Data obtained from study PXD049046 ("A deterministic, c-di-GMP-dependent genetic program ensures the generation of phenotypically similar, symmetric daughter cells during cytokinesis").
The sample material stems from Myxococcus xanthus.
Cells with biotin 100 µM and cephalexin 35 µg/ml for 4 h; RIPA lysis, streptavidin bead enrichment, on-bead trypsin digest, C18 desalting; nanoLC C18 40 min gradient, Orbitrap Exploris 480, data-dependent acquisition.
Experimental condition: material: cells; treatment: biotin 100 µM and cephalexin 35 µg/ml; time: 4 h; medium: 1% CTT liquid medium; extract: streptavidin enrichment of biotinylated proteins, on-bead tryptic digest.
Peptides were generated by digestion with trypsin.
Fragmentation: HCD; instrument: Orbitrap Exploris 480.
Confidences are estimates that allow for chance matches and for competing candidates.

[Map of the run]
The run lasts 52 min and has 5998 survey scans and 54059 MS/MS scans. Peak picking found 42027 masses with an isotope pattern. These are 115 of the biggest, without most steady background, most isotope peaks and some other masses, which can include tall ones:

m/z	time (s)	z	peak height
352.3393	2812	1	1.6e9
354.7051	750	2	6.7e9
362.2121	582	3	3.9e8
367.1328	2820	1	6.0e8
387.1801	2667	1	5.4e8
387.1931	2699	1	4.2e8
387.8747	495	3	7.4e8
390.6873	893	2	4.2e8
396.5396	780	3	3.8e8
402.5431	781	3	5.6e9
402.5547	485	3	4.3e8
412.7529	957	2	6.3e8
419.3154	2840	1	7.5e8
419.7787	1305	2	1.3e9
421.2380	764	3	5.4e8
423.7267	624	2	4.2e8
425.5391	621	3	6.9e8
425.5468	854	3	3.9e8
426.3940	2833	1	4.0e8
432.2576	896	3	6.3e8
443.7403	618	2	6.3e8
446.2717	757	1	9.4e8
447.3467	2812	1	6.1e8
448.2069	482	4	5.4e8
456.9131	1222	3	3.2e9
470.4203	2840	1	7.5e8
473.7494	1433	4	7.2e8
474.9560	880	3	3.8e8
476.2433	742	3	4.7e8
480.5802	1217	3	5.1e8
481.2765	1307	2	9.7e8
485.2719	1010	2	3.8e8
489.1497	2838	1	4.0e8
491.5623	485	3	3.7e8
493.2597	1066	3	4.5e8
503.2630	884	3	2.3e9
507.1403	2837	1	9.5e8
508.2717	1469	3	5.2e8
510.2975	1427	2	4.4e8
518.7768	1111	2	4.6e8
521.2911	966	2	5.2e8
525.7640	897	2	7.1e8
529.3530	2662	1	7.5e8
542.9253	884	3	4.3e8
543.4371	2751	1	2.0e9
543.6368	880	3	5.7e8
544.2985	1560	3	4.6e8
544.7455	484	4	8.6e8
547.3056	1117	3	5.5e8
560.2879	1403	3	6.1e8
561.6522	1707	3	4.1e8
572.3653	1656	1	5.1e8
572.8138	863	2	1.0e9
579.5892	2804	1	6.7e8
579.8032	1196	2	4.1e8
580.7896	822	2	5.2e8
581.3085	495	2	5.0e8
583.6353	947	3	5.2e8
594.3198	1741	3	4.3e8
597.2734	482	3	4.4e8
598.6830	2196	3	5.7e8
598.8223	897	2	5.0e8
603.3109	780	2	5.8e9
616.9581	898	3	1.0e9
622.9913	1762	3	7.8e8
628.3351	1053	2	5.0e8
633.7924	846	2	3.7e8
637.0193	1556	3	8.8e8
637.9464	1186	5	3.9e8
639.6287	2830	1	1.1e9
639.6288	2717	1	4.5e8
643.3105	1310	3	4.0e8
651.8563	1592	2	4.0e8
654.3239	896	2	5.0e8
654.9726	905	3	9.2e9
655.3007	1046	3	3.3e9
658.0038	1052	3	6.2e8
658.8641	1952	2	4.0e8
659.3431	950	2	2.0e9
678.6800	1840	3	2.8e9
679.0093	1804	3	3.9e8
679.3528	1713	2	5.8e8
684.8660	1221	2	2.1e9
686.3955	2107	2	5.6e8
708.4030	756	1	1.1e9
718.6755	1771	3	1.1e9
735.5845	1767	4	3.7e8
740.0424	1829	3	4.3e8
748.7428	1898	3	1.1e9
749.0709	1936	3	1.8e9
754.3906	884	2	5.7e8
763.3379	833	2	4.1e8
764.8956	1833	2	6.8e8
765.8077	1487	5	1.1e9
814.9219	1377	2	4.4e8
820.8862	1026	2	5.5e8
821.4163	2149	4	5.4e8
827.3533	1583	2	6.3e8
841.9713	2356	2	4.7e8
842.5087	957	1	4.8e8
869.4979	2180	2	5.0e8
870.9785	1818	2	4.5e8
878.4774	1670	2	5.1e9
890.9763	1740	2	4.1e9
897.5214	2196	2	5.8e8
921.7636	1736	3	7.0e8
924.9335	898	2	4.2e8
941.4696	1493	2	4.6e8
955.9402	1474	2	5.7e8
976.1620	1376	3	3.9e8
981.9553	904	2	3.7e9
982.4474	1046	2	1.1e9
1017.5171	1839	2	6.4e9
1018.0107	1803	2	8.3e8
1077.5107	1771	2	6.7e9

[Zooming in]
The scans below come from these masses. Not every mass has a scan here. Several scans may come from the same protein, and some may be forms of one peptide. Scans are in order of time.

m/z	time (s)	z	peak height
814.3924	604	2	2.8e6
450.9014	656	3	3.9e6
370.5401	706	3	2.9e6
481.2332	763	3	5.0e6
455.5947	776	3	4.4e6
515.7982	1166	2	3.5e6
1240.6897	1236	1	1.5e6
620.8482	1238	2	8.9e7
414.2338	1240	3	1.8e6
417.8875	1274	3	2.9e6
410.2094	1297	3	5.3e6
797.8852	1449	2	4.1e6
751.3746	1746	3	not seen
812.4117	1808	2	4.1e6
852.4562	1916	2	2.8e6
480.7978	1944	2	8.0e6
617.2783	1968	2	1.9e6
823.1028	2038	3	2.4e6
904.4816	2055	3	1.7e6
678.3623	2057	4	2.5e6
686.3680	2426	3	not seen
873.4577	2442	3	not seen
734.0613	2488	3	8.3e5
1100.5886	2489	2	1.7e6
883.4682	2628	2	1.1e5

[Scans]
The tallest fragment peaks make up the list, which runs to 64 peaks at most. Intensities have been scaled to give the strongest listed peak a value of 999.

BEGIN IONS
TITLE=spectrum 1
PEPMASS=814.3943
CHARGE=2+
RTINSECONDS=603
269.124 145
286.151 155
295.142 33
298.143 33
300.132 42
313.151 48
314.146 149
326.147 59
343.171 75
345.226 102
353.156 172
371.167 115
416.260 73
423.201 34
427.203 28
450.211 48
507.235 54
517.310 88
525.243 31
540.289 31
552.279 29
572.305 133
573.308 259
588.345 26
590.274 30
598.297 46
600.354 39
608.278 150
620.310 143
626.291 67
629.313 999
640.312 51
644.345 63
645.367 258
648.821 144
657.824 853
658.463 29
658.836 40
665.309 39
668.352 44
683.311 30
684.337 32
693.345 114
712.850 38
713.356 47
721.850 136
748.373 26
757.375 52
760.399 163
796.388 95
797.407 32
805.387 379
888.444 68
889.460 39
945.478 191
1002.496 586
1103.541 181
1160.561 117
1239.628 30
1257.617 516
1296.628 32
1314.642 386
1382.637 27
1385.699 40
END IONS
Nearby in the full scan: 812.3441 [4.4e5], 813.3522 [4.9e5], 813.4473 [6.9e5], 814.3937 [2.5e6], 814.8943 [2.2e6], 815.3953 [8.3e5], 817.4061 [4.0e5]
Best match: GGAGAGPGTGGQDGATAVAR
Reliability: confident
Other possibilities: none
From: UDP-glucose 4-epimerase (MXAN_5039, Q1D2C9)
Peak labels: 345.226 -> y3 +VAR, 416.260 -> y4 +A, 517.310 -> y5 +T, 588.345 -> y6 +A, 645.367 -> y7 +G, 760.399 -> y8 +D, 888.444 -> y9 +Q, 945.478 -> y10 +G, 1002.496 -> y11 +G, 1103.541 -> y12 +T, 552.279 -> y12^2, 1160.561 -> y13 +G, 1257.617 -> y14 +P, 629.313 -> y14^2, 1314.642 -> y15 +G, 657.824 -> y15^2, 1385.699 -> y16 +A, 693.345 -> y16^2, 721.850 -> y17^2 +G, 757.375 -> y18^2 +A, 314.146 -> b5, 371.167 -> b6 +G, 525.243 -> b8 +PG, 626.291 -> b9 +T, 683.311 -> b10 +G, 1382.637 -> b18, 1239.628 -> y14-H2O, 620.310 -> y14-H2O^2, 1296.628 -> y15-H2O, 648.821 -> y15-H2O^2, 684.337 -> y16-H2O^2, 712.850 -> y17-H2O^2, 748.373 -> y18-H2O^2, 353.156 -> b6-H2O, 450.211 -> b7-H2O, 507.235 -> b8-H2O, 608.278 -> b9-H2O, 665.309 -> b10-H2O, 286.151 -> a5, 343.171 -> a6, 598.297 -> a9, 805.387 -> precursor-H2O^2, 313.151 -> GPGT internal, 713.356 -> y17-H2O^2+i

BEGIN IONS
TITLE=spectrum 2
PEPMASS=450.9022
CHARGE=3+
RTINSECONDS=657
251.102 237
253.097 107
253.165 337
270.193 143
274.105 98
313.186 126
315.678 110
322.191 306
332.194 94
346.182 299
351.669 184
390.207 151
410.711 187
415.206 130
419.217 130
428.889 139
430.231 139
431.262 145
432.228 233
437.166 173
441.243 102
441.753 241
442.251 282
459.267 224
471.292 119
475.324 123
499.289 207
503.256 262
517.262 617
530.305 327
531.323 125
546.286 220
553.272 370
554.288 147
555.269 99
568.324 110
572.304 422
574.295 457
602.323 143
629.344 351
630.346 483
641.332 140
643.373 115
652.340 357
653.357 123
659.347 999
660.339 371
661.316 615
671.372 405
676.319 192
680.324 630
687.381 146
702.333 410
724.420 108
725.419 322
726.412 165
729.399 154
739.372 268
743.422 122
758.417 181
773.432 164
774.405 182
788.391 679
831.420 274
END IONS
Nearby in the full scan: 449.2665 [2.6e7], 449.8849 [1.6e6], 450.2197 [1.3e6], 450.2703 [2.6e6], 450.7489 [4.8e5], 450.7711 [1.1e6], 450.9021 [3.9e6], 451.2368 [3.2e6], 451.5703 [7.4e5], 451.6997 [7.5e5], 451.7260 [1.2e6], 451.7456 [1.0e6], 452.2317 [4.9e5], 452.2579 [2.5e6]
Best match: ATKVDGVYSADPK
Reliability: fairly confident
Other possibilities: none
From: Uridylate kinase (pyrH, Q1D1I1)
Peak labels: 430.231 -> y4, 517.262 -> y5 +S, 680.324 -> y6 +Y, 572.304 -> b6, 671.372 -> b7 +V, 554.288 -> b6-H2O, 653.357 -> b7-H2O, 643.373 -> a7
Probable second peptide in the scan: IEEALGNR, 2+, precursor 451.24. Ions: 346.182 -> y3, 459.267 -> y4, 530.305 -> y5, 659.347 -> y6, 788.391 -> y7

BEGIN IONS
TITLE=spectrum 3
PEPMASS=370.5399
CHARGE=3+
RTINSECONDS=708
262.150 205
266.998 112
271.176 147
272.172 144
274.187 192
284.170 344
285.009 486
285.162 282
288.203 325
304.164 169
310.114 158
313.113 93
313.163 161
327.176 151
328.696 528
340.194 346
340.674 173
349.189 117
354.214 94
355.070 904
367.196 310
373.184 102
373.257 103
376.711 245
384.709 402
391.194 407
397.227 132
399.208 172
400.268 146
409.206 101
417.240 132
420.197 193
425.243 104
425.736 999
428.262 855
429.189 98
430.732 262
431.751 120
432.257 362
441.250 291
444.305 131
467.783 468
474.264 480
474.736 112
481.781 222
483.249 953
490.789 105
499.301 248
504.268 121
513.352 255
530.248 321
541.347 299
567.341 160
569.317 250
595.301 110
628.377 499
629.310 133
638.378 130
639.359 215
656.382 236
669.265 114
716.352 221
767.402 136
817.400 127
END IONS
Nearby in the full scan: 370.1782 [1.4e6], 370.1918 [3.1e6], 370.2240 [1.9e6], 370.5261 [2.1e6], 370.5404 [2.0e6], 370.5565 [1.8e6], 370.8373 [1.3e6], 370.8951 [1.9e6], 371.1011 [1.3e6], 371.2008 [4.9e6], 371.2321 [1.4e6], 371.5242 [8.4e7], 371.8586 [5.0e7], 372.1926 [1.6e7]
Best match: EVLAQHGLSR
Reliability: fairly confident
Other possibilities: none
From: Phosphoribosylformylglycinamidine synthase (purL, Q1D9V4)
Peak labels: 262.150 -> y2 +SR, 432.257 -> y4 +GL, 569.317 -> y5 +H, 285.162 -> y5^2, 349.189 -> y6^2 +Q, 384.709 -> y7^2 +A, 441.250 -> y8^2 +L, 490.789 -> y9^2 +V, 340.674 -> y6-NH3^2, 481.781 -> y9-H2O^2

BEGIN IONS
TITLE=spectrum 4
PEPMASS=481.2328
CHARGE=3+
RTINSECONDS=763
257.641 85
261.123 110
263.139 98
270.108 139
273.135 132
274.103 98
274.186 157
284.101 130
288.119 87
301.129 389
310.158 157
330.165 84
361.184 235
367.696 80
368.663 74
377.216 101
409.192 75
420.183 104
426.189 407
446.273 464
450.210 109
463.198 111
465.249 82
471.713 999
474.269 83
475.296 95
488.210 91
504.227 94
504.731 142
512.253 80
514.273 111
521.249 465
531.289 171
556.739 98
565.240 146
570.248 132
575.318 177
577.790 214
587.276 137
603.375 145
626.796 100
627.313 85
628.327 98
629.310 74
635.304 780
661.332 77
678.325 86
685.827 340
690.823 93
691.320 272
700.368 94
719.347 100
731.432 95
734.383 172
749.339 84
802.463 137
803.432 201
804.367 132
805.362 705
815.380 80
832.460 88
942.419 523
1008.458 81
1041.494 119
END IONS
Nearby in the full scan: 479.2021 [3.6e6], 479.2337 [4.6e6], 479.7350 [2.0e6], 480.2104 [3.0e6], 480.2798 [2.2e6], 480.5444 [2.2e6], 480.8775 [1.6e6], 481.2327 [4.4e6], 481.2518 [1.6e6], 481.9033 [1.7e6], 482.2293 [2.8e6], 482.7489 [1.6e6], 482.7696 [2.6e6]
Best match: ATDIVHNC[+57.0215]GLGER
Reliability: confident
Other possibilities: none
From: Phosphoribosylformylglycinamidine synthase (purL, Q1D9V4)
Peak labels: 361.184 -> y3 +GER, 474.269 -> y4 +L, 531.289 -> y5 +G, 691.320 -> y6 +C[+57.0215], 805.362 -> y7 +N, 942.419 -> y8 +H, 471.713 -> y8^2, 1041.494 -> y9 +V, 521.249 -> y9^2, 577.790 -> y10^2 +I, 635.304 -> y11^2 +D, 685.827 -> y12^2 +T, 288.119 -> b3 +ATD, 463.198 -> y8-NH3^2, 626.796 -> y11-NH3^2, 270.108 -> b3-H2O, 465.249 -> DIVH internal
Probable second peptide in the scan: TDLHC[+57.0215]HLDGSMR, 3+, precursor 481.21. Ions: 330.165 -> b3, 450.210 -> y4, 565.240 -> y5, 678.325 -> y6, 815.380 -> y7

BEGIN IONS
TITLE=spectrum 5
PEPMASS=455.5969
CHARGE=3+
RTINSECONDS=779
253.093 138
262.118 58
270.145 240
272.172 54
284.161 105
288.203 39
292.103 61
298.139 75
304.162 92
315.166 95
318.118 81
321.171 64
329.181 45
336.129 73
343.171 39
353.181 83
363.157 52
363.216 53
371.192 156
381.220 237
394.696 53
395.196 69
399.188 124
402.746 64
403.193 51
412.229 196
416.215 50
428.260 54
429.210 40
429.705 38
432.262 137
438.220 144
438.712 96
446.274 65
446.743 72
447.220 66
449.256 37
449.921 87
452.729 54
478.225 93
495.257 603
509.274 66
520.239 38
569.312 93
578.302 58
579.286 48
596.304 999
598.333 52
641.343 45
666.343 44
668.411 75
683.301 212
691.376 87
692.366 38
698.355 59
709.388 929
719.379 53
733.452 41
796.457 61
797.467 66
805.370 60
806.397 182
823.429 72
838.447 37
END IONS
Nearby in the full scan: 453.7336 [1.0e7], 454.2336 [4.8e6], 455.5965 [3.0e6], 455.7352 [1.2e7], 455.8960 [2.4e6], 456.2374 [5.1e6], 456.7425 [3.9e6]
Best match: VREVLAQHGLSR
Reliability: fairly confident
Other possibilities: none
From: Phosphoribosylformylglycinamidine synthase (purL, Q1D9V4)
Peak labels: 432.262 -> y4, 569.312 -> y5 +H, 668.411 -> b6, 796.457 -> b7 +Q, 449.921 -> precursor-NH3^3
Probable second peptide in the scan: SNLTNFSK, 2+, precursor 455.73. Ions: 315.166 -> b3, 416.215 -> b4, 495.257 -> y4, 596.304 -> y5, 709.388 -> y6, 823.429 -> y7

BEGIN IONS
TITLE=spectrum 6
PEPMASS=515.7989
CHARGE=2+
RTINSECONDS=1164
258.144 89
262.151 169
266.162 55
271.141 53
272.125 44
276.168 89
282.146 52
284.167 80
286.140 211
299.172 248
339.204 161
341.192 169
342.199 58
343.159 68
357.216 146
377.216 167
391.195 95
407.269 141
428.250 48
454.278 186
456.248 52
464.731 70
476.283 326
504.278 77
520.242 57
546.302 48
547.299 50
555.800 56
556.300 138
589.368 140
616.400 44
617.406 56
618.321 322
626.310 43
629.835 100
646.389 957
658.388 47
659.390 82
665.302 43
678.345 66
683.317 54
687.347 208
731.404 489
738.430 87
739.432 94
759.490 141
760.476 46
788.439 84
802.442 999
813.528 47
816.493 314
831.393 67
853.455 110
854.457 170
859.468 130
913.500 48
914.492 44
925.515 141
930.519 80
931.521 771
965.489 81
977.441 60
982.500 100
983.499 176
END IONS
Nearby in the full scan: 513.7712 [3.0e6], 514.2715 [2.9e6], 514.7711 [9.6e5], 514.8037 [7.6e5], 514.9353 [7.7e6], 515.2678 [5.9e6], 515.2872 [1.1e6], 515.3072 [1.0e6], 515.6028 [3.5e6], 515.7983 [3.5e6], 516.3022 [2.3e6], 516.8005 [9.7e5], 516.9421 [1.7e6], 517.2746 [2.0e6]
Best match: VN[+0.9840]GLGLVTTR
Reliability: confident
Other possibilities: none
From: Phosphoribosylformylglycinamidine synthase (purL, Q1D9V4)
Peak labels: 276.168 -> y2 +TR, 377.216 -> y3 +T, 476.283 -> y4 +V, 589.368 -> y5 +L, 646.389 -> y6 +G, 816.493 -> y8 +GL, 931.521 -> y9 +N[+0.9840], 272.125 -> b3 +VN[+0.9840]G, 914.492 -> y9-NH3, 286.140 -> N[+0.9840]GL internal, 343.159 -> N[+0.9840]GLG internal

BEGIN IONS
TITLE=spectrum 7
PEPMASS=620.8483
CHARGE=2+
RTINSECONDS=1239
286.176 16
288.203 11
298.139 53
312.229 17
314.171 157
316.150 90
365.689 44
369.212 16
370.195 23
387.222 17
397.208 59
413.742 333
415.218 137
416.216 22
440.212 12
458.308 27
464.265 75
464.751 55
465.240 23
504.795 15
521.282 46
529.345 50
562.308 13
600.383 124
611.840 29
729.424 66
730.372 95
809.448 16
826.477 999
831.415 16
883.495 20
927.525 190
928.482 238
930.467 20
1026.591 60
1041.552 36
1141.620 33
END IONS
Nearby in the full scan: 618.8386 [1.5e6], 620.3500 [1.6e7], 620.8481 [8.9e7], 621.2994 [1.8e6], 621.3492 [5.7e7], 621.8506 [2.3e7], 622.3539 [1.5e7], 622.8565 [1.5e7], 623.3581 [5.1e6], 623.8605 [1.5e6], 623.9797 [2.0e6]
Best match: VDVTPEAAAVIR
Reliability: confident
Other possibilities: none
From: UDP-glucose 4-epimerase (MXAN_5039, Q1D2C9)
Peak labels: 288.203 -> y2 +IR, 458.308 -> y4 +AV, 529.345 -> y5 +A, 600.383 -> y6 +A, 729.424 -> y7 +E, 826.477 -> y8 +P, 413.742 -> y8^2, 927.525 -> y9 +T, 464.265 -> y9^2, 1026.591 -> y10 +V, 1141.620 -> y11 +D, 314.171 -> b3 +VDV, 415.218 -> b4 +T, 809.448 -> y8-NH3, 504.795 -> y10-H2O^2, 562.308 -> y11-H2O^2, 397.208 -> b4-H2O, 286.176 -> a3, 387.222 -> a4, 611.840 -> precursor-H2O^2, 298.139 -> PEA internal, 316.150 -> DVT internal, 440.212 -> PEAAA internal
Probable second peptide in the scan: VVLPTPETVER, 2+, precursor 620.35. Ions: 312.229 -> b3, 730.372 -> y6, 831.415 -> y7, 1041.552 -> y9

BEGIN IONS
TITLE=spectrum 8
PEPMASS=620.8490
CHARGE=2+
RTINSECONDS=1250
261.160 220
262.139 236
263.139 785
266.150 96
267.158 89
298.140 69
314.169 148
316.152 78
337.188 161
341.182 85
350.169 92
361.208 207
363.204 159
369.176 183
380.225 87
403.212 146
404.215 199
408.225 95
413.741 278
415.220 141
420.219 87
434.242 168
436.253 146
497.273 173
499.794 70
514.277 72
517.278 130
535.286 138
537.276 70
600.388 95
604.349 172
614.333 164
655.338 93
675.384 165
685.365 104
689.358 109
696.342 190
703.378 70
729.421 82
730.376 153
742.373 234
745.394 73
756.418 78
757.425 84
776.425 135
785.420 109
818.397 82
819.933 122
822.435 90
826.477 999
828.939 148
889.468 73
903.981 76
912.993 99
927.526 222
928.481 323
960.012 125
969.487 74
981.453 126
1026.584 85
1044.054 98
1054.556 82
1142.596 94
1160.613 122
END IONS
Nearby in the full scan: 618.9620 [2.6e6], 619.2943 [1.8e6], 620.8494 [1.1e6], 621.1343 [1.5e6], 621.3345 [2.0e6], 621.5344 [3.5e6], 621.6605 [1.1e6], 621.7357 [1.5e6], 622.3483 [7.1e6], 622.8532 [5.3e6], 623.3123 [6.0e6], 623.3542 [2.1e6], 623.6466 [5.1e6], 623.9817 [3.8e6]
The same precursor as scan 7 and at about the same time. The peaks in common include scan 7's b3, b4, y6, y7, y8, y8^2, y9 and y10.
Best match: VDVTPEAAAVIR
Reliability: fairly confident
Other possibilities: none
From: UDP-glucose 4-epimerase (MXAN_5039, Q1D2C9)
Peak labels: 600.388 -> y6, 729.421 -> y7 +E, 826.477 -> y8 +P, 413.741 -> y8^2, 927.526 -> y9 +T, 1026.584 -> y10 +V, 314.169 -> b3 +VDV, 415.220 -> b4 +T, 298.140 -> PEA internal, 316.152 -> DVT internal, 369.176 -> PEAA internal

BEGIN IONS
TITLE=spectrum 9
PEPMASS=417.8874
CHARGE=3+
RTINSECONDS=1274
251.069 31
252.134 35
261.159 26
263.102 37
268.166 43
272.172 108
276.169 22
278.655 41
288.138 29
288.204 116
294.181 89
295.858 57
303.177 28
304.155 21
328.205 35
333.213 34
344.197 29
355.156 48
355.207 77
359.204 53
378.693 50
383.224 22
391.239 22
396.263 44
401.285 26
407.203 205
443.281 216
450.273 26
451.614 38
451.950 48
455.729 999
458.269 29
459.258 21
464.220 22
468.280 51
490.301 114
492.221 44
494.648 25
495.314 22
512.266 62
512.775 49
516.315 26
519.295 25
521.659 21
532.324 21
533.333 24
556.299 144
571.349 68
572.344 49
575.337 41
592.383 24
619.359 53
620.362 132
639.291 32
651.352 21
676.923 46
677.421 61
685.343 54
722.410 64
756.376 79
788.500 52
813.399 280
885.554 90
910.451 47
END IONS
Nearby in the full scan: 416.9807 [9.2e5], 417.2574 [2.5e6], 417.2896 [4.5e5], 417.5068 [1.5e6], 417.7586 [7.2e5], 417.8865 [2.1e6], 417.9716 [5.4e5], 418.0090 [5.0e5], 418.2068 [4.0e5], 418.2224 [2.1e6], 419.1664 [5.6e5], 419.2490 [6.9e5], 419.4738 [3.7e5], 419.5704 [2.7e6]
Best match: DIIPGAEHFPR
Reliability: confident
Other possibilities: none
From: Phosphoribosylformylglycinamidine synthase (purL, Q1D9V4)
Peak labels: 272.172 -> y2 +PR, 556.299 -> y4 +HF, 278.655 -> y4^2, 685.343 -> y5 +E, 756.376 -> y6 +A, 378.693 -> y6^2, 813.399 -> y7 +G, 407.203 -> y7^2, 910.451 -> y8 +P, 455.729 -> y8^2, 304.155 -> y8^3, 268.166 -> IPG internal, 492.221 -> PGAEH internal, 639.291 -> PGAEHF internal

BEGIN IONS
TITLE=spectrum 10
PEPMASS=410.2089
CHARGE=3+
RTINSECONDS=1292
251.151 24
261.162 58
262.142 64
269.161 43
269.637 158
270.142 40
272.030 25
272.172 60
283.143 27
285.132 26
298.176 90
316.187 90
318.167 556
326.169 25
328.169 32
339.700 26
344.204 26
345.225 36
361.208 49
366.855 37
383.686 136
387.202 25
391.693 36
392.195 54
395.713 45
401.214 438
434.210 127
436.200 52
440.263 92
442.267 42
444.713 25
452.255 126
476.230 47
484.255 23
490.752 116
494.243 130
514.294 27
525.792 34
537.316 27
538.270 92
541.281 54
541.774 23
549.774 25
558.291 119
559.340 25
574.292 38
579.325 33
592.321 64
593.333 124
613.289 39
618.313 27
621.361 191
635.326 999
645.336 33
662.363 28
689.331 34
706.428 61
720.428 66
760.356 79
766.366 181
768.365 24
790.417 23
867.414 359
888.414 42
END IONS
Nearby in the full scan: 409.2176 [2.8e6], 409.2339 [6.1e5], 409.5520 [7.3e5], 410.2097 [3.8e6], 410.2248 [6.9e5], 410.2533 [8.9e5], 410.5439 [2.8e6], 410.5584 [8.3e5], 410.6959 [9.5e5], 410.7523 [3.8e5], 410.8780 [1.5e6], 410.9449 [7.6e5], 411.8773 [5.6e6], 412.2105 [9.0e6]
Best match: FTITMPHPER
Reliability: confident
Other possibilities: none
From: Phosphoribosylformylglycinamidine synthase (purL, Q1D9V4)
Peak labels: 401.214 -> y3 +PER, 538.270 -> y4 +H, 269.637 -> y4^2, 635.326 -> y5 +P, 318.167 -> y5^2, 766.366 -> y6 +M, 383.686 -> y6^2, 867.414 -> y7 +T, 434.210 -> y7^2, 490.752 -> y8^2 +I, 541.281 -> y9^2 +T, 298.176 -> TIT-H2O internal, 316.187 -> TIT internal

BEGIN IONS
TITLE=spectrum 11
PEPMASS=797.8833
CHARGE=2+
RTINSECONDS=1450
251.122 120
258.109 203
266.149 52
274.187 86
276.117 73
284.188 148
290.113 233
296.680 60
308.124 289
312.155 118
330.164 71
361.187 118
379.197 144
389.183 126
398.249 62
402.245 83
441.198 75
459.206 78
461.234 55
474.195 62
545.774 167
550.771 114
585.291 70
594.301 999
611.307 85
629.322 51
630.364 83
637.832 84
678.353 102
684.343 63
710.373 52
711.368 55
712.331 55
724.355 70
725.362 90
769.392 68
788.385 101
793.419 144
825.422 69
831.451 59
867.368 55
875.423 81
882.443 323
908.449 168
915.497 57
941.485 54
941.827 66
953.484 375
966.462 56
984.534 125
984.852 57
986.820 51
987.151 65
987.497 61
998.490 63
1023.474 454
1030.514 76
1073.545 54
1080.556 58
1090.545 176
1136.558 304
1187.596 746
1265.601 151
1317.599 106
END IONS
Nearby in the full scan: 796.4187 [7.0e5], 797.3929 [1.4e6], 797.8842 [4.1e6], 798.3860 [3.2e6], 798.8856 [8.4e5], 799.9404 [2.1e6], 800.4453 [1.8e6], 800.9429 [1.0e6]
Best match: ESLELDDYEVQVR
Reliability: confident
Other possibilities: none
From: Response regulator (MXAN_3605, Q1D6D0)
Peak labels: 274.187 -> y2 +VR, 402.245 -> y3 +Q, 630.364 -> y5 +EV, 793.419 -> y6 +Y, 908.449 -> y7 +D, 1023.474 -> y8 +D, 1136.558 -> y9 +L, 1265.601 -> y10 +E, 330.164 -> b3 +ESL, 459.206 -> b4 +E, 724.355 -> y12-H2O^2, 312.155 -> b3-H2O, 441.198 -> b4-H2O

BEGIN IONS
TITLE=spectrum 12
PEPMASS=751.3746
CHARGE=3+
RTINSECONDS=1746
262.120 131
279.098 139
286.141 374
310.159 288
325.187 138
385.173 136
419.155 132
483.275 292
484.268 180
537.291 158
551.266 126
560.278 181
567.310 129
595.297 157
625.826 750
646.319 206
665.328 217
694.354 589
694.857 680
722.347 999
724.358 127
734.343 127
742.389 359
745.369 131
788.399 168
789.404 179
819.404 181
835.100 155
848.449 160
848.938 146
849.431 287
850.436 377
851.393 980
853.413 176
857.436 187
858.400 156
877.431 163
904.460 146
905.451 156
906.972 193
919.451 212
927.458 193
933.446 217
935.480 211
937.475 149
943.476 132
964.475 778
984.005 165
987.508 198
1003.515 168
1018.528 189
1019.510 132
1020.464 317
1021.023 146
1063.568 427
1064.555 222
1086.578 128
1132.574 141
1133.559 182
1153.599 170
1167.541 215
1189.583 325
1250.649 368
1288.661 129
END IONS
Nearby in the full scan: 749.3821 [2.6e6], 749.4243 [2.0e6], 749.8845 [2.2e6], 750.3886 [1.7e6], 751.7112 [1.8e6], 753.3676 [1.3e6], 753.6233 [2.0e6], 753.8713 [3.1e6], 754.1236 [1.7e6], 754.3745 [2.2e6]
Best match: EGVLGAYKDNAAVIEGFEVDR
Reliability: fairly confident
Other possibilities: none
From: Phosphoribosylformylglycinamidine synthase (purL, Q1D9V4)
Peak labels: 665.328 -> y5, 722.347 -> y6 +G, 851.393 -> y7 +E, 964.475 -> y8 +I, 927.458 -> y17^2, 984.005 -> y18^2 +L, 286.141 -> b3 +EGV, 1189.583 -> b12, 595.297 -> b12^2, 1288.661 -> b13 +V, 551.266 -> b11-NH3^2, 745.369 -> precursor-H2O^3

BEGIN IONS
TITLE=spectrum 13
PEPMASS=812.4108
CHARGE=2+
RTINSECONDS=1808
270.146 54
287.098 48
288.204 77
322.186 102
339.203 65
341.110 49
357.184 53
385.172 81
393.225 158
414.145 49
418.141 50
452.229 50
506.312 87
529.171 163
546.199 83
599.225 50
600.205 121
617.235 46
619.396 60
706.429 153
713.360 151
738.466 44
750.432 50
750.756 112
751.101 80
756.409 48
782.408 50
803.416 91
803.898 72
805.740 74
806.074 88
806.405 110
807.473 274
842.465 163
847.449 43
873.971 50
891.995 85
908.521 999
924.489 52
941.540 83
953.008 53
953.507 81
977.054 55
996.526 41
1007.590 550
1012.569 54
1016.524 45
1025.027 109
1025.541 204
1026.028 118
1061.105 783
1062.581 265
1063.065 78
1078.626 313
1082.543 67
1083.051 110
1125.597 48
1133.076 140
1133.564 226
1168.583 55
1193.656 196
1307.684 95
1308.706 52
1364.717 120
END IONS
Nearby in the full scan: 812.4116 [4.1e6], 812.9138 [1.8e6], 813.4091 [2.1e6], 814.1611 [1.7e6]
Best match: AGMGNDAVTTSLLAFR
Reliability: confident
Other possibilities: none
From: Coenzyme A biosynthesis bifunctional protein CoaBC (coaBC, Q1D455)
Peak labels: 322.186 -> y2 +FR, 393.225 -> y3 +A, 506.312 -> y4 +L, 619.396 -> y5 +L, 706.429 -> y6 +S, 807.473 -> y7 +T, 908.521 -> y8 +T, 1007.590 -> y9 +V, 1078.626 -> y10 +A, 1193.656 -> y11 +D, 1364.717 -> y13 +GN, 546.199 -> b6, 617.235 -> b7 +A, 414.145 -> b5-NH3, 529.171 -> b6-NH3, 599.225 -> b7-H2O, 600.205 -> b7-NH3, 803.416 -> precursor-H2O^2, 803.898 -> precursor-NH3^2, 287.098 -> GND internal, 418.141 -> MGND internal

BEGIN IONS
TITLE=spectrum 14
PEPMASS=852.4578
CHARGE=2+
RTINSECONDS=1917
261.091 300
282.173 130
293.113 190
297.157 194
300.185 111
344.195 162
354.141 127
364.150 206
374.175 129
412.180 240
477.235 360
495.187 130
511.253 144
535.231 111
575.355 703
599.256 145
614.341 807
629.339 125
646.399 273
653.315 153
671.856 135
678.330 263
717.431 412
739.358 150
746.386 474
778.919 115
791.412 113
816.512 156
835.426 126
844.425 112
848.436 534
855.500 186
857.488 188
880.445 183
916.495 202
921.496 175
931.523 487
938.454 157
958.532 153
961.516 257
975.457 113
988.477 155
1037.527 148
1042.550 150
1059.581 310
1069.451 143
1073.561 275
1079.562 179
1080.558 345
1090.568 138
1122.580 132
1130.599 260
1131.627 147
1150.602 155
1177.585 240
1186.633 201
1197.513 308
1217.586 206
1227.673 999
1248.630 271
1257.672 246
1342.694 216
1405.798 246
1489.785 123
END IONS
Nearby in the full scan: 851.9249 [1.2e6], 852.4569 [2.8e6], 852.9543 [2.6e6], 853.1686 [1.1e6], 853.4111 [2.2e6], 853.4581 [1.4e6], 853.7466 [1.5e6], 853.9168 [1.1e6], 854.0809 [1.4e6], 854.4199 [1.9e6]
Best match: LTFDPAQDVAAPFIAK
Reliability: fairly confident
Other possibilities: none
From: Phosphoribosylformylglycinamidine synthase (purL, Q1D9V4)
Peak labels: 575.355 -> y5, 646.399 -> y6 +A, 717.431 -> y7 +A, 816.512 -> y8 +V, 931.523 -> y9 +D, 1059.581 -> y10 +Q, 1227.673 -> y12 +PA, 614.341 -> y12^2, 1342.694 -> y13 +D, 671.856 -> y13^2, 1489.785 -> y14 +F, 477.235 -> b4, 1042.550 -> y10-NH3, 344.195 -> b3-H2O, 297.157 -> PAQ internal, 364.150 -> TFD internal, 412.180 -> DPAQ internal, 511.253 -> PAQDV internal
Probable second peptide in the scan: GMLHNWSNEQIASELGLSEDTVK, 3+, precursor 853.41. Ions: 678.330 -> y6, 791.412 -> y7, 848.436 -> y8, 961.516 -> y9, 1069.451 -> b9, 1090.568 -> y10, 1197.513 -> b10, 1248.630 -> y12

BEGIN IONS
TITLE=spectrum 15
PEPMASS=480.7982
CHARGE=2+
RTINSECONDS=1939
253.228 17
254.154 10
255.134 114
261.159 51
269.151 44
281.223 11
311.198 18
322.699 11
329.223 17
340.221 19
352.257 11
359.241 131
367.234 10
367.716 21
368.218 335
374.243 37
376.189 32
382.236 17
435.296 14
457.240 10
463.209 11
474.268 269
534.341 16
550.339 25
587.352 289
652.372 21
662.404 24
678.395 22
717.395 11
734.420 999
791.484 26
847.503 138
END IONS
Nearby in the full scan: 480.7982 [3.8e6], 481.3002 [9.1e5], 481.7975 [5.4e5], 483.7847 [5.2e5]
Best match: LLFIDLAR
Reliability: confident
Other possibilities: none
From: Phosphoribosylformylglycinamidine synthase (purL, Q1D9V4)
Peak labels: 359.241 -> y3 +LAR, 474.268 -> y4 +D, 587.352 -> y5 +I, 734.420 -> y6 +F, 367.716 -> y6^2, 847.503 -> y7 +L, 374.243 -> b3 +LLF, 457.240 -> y4-NH3, 717.395 -> y6-NH3, 261.159 -> LF internal, 376.189 -> FID internal

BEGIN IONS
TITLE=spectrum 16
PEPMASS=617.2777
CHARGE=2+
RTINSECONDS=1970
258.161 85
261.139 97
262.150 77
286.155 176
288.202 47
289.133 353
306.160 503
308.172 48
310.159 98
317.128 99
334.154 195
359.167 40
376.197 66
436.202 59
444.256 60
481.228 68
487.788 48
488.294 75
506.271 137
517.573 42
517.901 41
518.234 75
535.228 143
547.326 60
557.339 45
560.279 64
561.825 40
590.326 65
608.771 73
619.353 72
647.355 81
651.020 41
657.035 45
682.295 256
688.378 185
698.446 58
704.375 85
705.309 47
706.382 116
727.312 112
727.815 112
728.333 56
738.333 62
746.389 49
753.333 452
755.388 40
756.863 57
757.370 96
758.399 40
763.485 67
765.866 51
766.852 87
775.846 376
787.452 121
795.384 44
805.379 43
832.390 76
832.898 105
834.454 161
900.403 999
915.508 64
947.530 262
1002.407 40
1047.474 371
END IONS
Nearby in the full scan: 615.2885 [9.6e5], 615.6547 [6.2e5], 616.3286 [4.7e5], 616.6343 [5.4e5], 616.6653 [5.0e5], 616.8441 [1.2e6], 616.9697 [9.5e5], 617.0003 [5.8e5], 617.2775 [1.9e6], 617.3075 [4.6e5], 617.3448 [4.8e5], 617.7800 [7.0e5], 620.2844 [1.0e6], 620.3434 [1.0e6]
Best match: WFFAFC[+57.0215]EAR
Reliability: confident
Other possibilities: none
From: PilZ domain-containing protein (BHS09_00165, A0AAE6FUE6)
Peak labels: 535.228 -> y4, 682.295 -> y5 +F, 753.333 -> y6 +A, 900.403 -> y7 +F, 1047.474 -> y8 +F, 334.154 -> b2 +WF, 481.228 -> b3 +F, 306.160 -> a2, 608.771 -> precursor-NH3^2

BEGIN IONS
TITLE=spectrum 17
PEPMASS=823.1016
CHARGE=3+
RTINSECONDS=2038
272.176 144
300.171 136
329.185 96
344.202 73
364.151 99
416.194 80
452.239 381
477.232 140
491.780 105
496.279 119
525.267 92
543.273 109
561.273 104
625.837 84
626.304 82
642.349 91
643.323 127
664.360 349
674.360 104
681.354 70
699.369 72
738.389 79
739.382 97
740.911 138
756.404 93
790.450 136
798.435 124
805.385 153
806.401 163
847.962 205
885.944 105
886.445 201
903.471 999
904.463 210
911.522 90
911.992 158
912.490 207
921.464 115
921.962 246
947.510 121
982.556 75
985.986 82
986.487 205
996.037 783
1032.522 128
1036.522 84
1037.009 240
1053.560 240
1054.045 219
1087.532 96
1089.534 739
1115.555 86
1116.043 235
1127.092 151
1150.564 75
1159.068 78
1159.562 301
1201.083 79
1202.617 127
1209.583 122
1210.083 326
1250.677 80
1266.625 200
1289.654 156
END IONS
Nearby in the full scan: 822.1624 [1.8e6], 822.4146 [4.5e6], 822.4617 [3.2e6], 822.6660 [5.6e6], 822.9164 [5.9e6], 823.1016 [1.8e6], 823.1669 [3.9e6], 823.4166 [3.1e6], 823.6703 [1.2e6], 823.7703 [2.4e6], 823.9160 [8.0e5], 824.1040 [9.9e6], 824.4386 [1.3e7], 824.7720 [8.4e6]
Best match: LTFDPAQDVAAPFIAK[+226.0776]GARPR
Reliability: doubtful
Other possibilities: none
From: Phosphoribosylformylglycinamidine synthase (purL, Q1D9V4), if the peptide is right
Peak labels: 272.176 -> y2 +PR, 740.911 -> y12^2, 790.450 -> y13^2 +V, 847.962 -> y14^2 +D, 911.992 -> y15^2 +Q, 947.510 -> y16^2 +A, 996.037 -> y17^2 +P, 1053.560 -> y18^2 +D, 1127.092 -> y19^2 +F, 477.232 -> b4, 903.471 -> y15-NH3^2, 344.202 -> b3-H2O, 1209.583 -> b12-NH3, 364.151 -> TFD internal, 912.490 -> y15^2+i

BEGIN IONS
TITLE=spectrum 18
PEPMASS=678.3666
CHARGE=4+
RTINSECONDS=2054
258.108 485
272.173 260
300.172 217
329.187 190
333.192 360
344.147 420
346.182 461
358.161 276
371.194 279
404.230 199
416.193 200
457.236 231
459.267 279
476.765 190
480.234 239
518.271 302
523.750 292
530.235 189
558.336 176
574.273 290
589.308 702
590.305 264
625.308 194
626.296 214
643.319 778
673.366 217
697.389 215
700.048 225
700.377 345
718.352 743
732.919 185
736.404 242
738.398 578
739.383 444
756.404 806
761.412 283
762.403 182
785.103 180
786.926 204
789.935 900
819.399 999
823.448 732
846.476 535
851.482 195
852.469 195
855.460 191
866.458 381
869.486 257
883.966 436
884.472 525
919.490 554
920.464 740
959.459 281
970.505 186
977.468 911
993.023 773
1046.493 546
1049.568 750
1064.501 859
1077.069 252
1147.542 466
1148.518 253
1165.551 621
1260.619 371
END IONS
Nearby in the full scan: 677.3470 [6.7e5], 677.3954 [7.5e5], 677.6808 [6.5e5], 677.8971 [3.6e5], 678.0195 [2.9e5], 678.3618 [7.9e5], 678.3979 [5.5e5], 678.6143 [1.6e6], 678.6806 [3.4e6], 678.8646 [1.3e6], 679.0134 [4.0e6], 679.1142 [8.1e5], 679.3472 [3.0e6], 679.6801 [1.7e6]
Best match: LEDAAILFAGHTPRPFTTVDVLGGGR
Reliability: fairly confident
Other possibilities: none
From: Phosphoribosylformylglycinamidine synthase (purL, Q1D9V4)
Peak labels: 346.182 -> y4, 459.267 -> y5 +L, 558.336 -> y6 +V, 673.366 -> y7 +D, 736.404 -> y14^2, 786.926 -> y15^2 +T, 855.460 -> y16^2 +H, 883.966 -> y17^2 +G, 993.023 -> y19^2 +FA, 1049.568 -> y20^2 +L, 700.048 -> y20^3, 761.412 -> y22^3 +AI, 785.103 -> y23^3 +A, 823.448 -> y24^3 +D, 866.458 -> y25^3 +E, 358.161 -> b3 +LED, 919.490 -> b17^2, 1077.069 -> b20^2 +TVD, 738.398 -> b14-NH3^2, 258.108 -> DAA internal, 371.194 -> DAAI internal, 700.377 -> PRPFTT internal, 884.472 -> y17^2+i
Probable second peptide in the scan: INTQWLLTSGTTEANAWK, 3+, precursor 678.68. Ions: 333.192 -> y2, 404.230 -> y3, 518.271 -> y4, 589.308 -> y5, 643.319 -> b5, 718.352 -> y6, 756.404 -> b6, 819.399 -> y7, 869.486 -> b7, 977.468 -> y9, 1064.501 -> y10, 1165.551 -> y11

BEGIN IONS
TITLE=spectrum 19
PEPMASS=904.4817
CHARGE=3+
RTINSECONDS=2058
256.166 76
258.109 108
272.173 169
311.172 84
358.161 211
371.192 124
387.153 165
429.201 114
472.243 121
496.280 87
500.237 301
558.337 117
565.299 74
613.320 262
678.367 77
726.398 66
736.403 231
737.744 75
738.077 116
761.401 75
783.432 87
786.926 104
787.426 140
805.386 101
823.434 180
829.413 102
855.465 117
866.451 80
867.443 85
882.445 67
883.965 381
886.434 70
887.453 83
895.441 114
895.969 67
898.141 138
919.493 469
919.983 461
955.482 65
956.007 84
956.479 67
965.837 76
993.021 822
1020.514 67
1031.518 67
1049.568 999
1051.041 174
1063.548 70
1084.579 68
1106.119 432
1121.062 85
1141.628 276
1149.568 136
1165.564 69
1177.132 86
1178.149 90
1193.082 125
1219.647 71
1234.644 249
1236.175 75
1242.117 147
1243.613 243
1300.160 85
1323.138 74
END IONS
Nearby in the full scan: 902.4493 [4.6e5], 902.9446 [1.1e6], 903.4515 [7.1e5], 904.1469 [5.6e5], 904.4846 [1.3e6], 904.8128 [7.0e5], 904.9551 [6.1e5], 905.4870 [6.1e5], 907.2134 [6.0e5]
Best match: LEDAAILFAGHTPRPFTTVDVLGGGR with an M+1 precursor
Reliability: fairly confident
Other possibilities: none
From: Phosphoribosylformylglycinamidine synthase (purL, Q1D9V4)
Peak labels: 558.337 -> y6, 736.403 -> y14^2, 786.926 -> y15^2 +T, 855.465 -> y16^2 +H, 883.965 -> y17^2 +G, 993.021 -> y19^2 +FA, 1049.568 -> y20^2 +L, 1106.119 -> y21^2 +I, 1141.628 -> y22^2 +A, 1177.132 -> y23^2 +A, 1234.644 -> y24^2 +D, 866.451 -> y25^3 +E, 358.161 -> b3 +LED, 429.201 -> b4 +A, 500.237 -> b5 +A, 613.320 -> b6 +I, 726.398 -> b7 +L, 919.493 -> b17^2, 472.243 -> a5, 898.141 -> precursor-H2O^3, 256.166 -> AAI internal, 258.109 -> DAA internal, 371.192 -> DAAI internal, 387.153 -> EDAA internal, 787.426 -> y15^2+i

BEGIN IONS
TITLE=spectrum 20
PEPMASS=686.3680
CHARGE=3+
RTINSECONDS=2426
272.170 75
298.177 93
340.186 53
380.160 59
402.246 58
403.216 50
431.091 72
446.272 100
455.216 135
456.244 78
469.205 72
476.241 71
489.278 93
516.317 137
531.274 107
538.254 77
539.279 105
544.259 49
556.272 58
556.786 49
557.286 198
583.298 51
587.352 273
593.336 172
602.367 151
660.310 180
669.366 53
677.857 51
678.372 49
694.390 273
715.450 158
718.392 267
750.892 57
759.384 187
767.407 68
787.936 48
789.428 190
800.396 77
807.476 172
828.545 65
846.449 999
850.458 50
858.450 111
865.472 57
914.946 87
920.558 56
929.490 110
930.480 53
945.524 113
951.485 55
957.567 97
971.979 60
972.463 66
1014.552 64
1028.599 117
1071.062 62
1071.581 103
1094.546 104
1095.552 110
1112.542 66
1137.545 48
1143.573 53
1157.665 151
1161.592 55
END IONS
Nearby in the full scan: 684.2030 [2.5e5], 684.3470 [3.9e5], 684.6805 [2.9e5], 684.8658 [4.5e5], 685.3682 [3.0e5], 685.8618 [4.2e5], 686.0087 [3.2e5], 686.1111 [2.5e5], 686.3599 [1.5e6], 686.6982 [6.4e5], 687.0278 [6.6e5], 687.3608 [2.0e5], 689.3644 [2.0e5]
Best match: DAPVTPELDQALLTFGLTR
Reliability: fairly confident
Other possibilities: none
From: Dipeptidyl-peptidase (HNV28_34045, A0A7Y4MV31)
Peak labels: 446.272 -> y4, 593.336 -> y5 +F, 694.390 -> y6 +T, 807.476 -> y7 +L, 920.558 -> y8 +L, 1137.545 -> b11
Probable second peptide in the scan: TLEAEILLSAVGR, 2+, precursor 686.39. Ions: 402.246 -> y4, 489.278 -> y5, 544.259 -> b5, 602.367 -> y6, 715.450 -> y7

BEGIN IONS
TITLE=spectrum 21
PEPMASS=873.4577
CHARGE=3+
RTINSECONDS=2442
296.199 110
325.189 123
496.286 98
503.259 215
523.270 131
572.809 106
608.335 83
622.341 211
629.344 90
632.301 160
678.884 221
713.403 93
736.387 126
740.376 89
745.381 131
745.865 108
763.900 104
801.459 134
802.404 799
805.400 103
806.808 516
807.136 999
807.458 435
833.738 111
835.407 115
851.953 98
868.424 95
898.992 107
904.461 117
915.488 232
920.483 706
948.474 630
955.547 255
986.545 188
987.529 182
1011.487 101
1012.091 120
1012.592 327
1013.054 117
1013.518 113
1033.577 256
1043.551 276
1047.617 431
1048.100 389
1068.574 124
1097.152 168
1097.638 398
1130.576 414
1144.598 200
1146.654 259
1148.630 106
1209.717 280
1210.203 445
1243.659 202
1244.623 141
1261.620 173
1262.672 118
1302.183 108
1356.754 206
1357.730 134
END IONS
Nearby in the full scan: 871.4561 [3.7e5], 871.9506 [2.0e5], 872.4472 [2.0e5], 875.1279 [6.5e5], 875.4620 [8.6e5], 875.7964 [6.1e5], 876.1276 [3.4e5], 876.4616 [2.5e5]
Best match: IRESDAYIPVVLMSGALGLEAGEAR with an M+1 precursor
Reliability: confident
Other possibilities: none
From: Response regulator (MXAN_3605, Q1D6D0)
Peak labels: 503.259 -> y5, 632.301 -> y6 +E, 745.381 -> y7 +L, 802.404 -> y8 +G, 915.488 -> y9 +L, 986.545 -> y10 +A, 1043.551 -> y11 +G, 1130.576 -> y12 +S, 1261.620 -> y13 +M, 835.407 -> b7, 948.474 -> b8 +I, 523.270 -> b9^2 +P, 1144.598 -> b10 +V, 572.809 -> b10^2, 1243.659 -> b11 +V, 622.341 -> b11^2, 1356.754 -> b12 +L, 678.884 -> b12^2, 851.953 -> b16^2, 920.483 -> a8, 296.199 -> PVV internal

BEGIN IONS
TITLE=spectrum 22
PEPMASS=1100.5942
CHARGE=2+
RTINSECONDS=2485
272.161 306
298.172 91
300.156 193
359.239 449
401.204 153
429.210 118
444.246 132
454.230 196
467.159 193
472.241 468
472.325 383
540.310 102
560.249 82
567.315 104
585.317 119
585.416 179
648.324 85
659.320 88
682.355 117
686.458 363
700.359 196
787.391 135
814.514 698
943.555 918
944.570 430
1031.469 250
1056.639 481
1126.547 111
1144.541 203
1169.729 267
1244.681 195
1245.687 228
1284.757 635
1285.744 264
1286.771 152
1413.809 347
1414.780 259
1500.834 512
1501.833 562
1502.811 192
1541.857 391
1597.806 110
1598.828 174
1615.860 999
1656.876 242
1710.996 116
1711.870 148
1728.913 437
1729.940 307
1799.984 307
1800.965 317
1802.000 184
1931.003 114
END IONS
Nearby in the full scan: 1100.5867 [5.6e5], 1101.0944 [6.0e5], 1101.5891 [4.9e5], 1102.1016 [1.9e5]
Best match: TAVEALDSEDLLEGATLLIAR
Reliability: confident
Other possibilities: none
From: Uncharacterized protein (MXAN_6910, Q1CX49)
Peak labels: 359.239 -> y3 +IAR, 472.325 -> y4 +L, 585.416 -> y5 +L, 686.458 -> y6 +T, 814.514 -> y8 +GA, 943.555 -> y9 +E, 1056.639 -> y10 +L, 1169.729 -> y11 +L, 1284.757 -> y12 +D, 1413.809 -> y13 +E, 1500.834 -> y14 +S, 1615.860 -> y15 +D, 1728.913 -> y16 +L, 1799.984 -> y17 +A, 272.161 -> b3 +TAV, 401.204 -> b4 +E, 472.241 -> b5 +A, 585.317 -> b6 +L, 700.359 -> b7 +D, 787.391 -> b8 +S, 1031.469 -> b10 +ED, 1144.541 -> b11 +L, 1598.828 -> y15-NH3, 454.230 -> b5-H2O, 567.315 -> b6-H2O, 1126.547 -> b11-H2O, 444.246 -> a5, 300.156 -> AVE internal, 1501.833 -> y14+i

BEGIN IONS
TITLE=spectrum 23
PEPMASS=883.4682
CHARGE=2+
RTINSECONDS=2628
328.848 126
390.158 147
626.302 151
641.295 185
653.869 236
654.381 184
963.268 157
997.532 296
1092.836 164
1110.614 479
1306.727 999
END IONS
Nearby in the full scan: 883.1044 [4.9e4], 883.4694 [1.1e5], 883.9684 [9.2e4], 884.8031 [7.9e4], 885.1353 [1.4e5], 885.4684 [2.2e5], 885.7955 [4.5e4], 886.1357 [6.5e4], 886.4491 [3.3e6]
Best match: VSGDTPVLLC[+57.0215]FLFAAR
Reliability: tentative
Other possibilities: none
From: Uncharacterized protein (BHS09_13120, A0AAE6KS18), if the peptide is right
Peak labels: 997.532 -> y8, 1110.614 -> y9 +L, 1306.727 -> y11 +PV, 653.869 -> y11^2

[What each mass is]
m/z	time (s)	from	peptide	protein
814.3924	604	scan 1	GGAGAGPGTGGQDGATAVAR	UDP-glucose 4-epimerase (Q1D2C9)
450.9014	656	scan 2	ATKVDGVYSADPK	pyrH
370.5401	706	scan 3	EVLAQHGLSR	purL
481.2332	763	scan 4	ATDIVHNC[+57.0215]GLGER	purL
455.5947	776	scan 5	VREVLAQHGLSR	purL
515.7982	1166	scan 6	VN[+0.9840]GLGLVTTR	purL
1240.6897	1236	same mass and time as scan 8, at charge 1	VDVTPEAAAVIR	UDP-glucose 4-epimerase (Q1D2C9)
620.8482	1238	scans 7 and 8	VDVTPEAAAVIR	UDP-glucose 4-epimerase (Q1D2C9)
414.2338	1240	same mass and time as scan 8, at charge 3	VDVTPEAAAVIR	UDP-glucose 4-epimerase (Q1D2C9)
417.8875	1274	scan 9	DIIPGAEHFPR	purL
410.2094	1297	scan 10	FTITMPHPER	purL
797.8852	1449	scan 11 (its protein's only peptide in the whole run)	ESLELDDYEVQVR	Response regulator (Q1D6D0) (rests on one peptide)
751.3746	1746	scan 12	EGVLGAYKDNAAVIEGFEVDR	purL
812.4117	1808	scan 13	AGMGNDAVTTSLLAFR	coaBC
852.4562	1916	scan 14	LTFDPAQDVAAPFIAK	purL
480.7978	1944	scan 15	LLFIDLAR	purL
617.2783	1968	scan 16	WFFAFC[+57.0215]EAR	PilZ domain-containing protein (A0AAE6FUE6)
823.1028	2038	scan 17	LTFDPAQDVAAPFIAK[+226.0776]GARPR (only a guess)	purL, if the peptide is right
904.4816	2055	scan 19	LEDAAILFAGHTPRPFTTVDVLGGGR with an M+1 precursor	purL
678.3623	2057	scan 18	LEDAAILFAGHTPRPFTTVDVLGGGR	purL
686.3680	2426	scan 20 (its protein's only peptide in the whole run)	DAPVTPELDQALLTFGLTR	Dipeptidyl-peptidase (A0A7Y4MV31) (rests on one peptide)
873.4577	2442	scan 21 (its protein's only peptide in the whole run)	IRESDAYIPVVLMSGALGLEAGEAR with an M+1 precursor	Response regulator (Q1D6D0) (rests on one peptide)
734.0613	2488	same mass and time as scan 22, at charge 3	TAVEALDSEDLLEGATLLIAR	Uncharacterized protein (Q1CX49)
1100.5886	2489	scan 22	TAVEALDSEDLLEGATLLIAR	Uncharacterized protein (Q1CX49)
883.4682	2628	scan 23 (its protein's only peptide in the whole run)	VSGDTPVLLC[+57.0215]FLFAAR (uncertain)	Uncharacterized protein (A0AAE6KS18), if the peptide is right (rests on one peptide)

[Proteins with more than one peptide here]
- Scans 1, 7 and 8: 2 peptides of UDP-glucose 4-epimerase (MXAN_5039, Q1D2C9). These scans cover residues 2-33 of its 145 residues.
- Scans 3, 4, 5, 6, 9, 10, 12, 14, 15, 18 and 19: 10 peptides of Phosphoribosylformylglycinamidine synthase (purL, Q1D9V4). These scans cover residues 90-102, 146-171, 253-273, 830-837, 943-954, 1025-1040, 1150-1160, 1216-1225 and 1258-1267 of its 1299 residues. Scan 17 may belong here too.
- Scans 11 and 21: 2 peptides of Response regulator (MXAN_3605, Q1D6D0). These scans cover residues 22-34 and 71-95 of its 193 residues.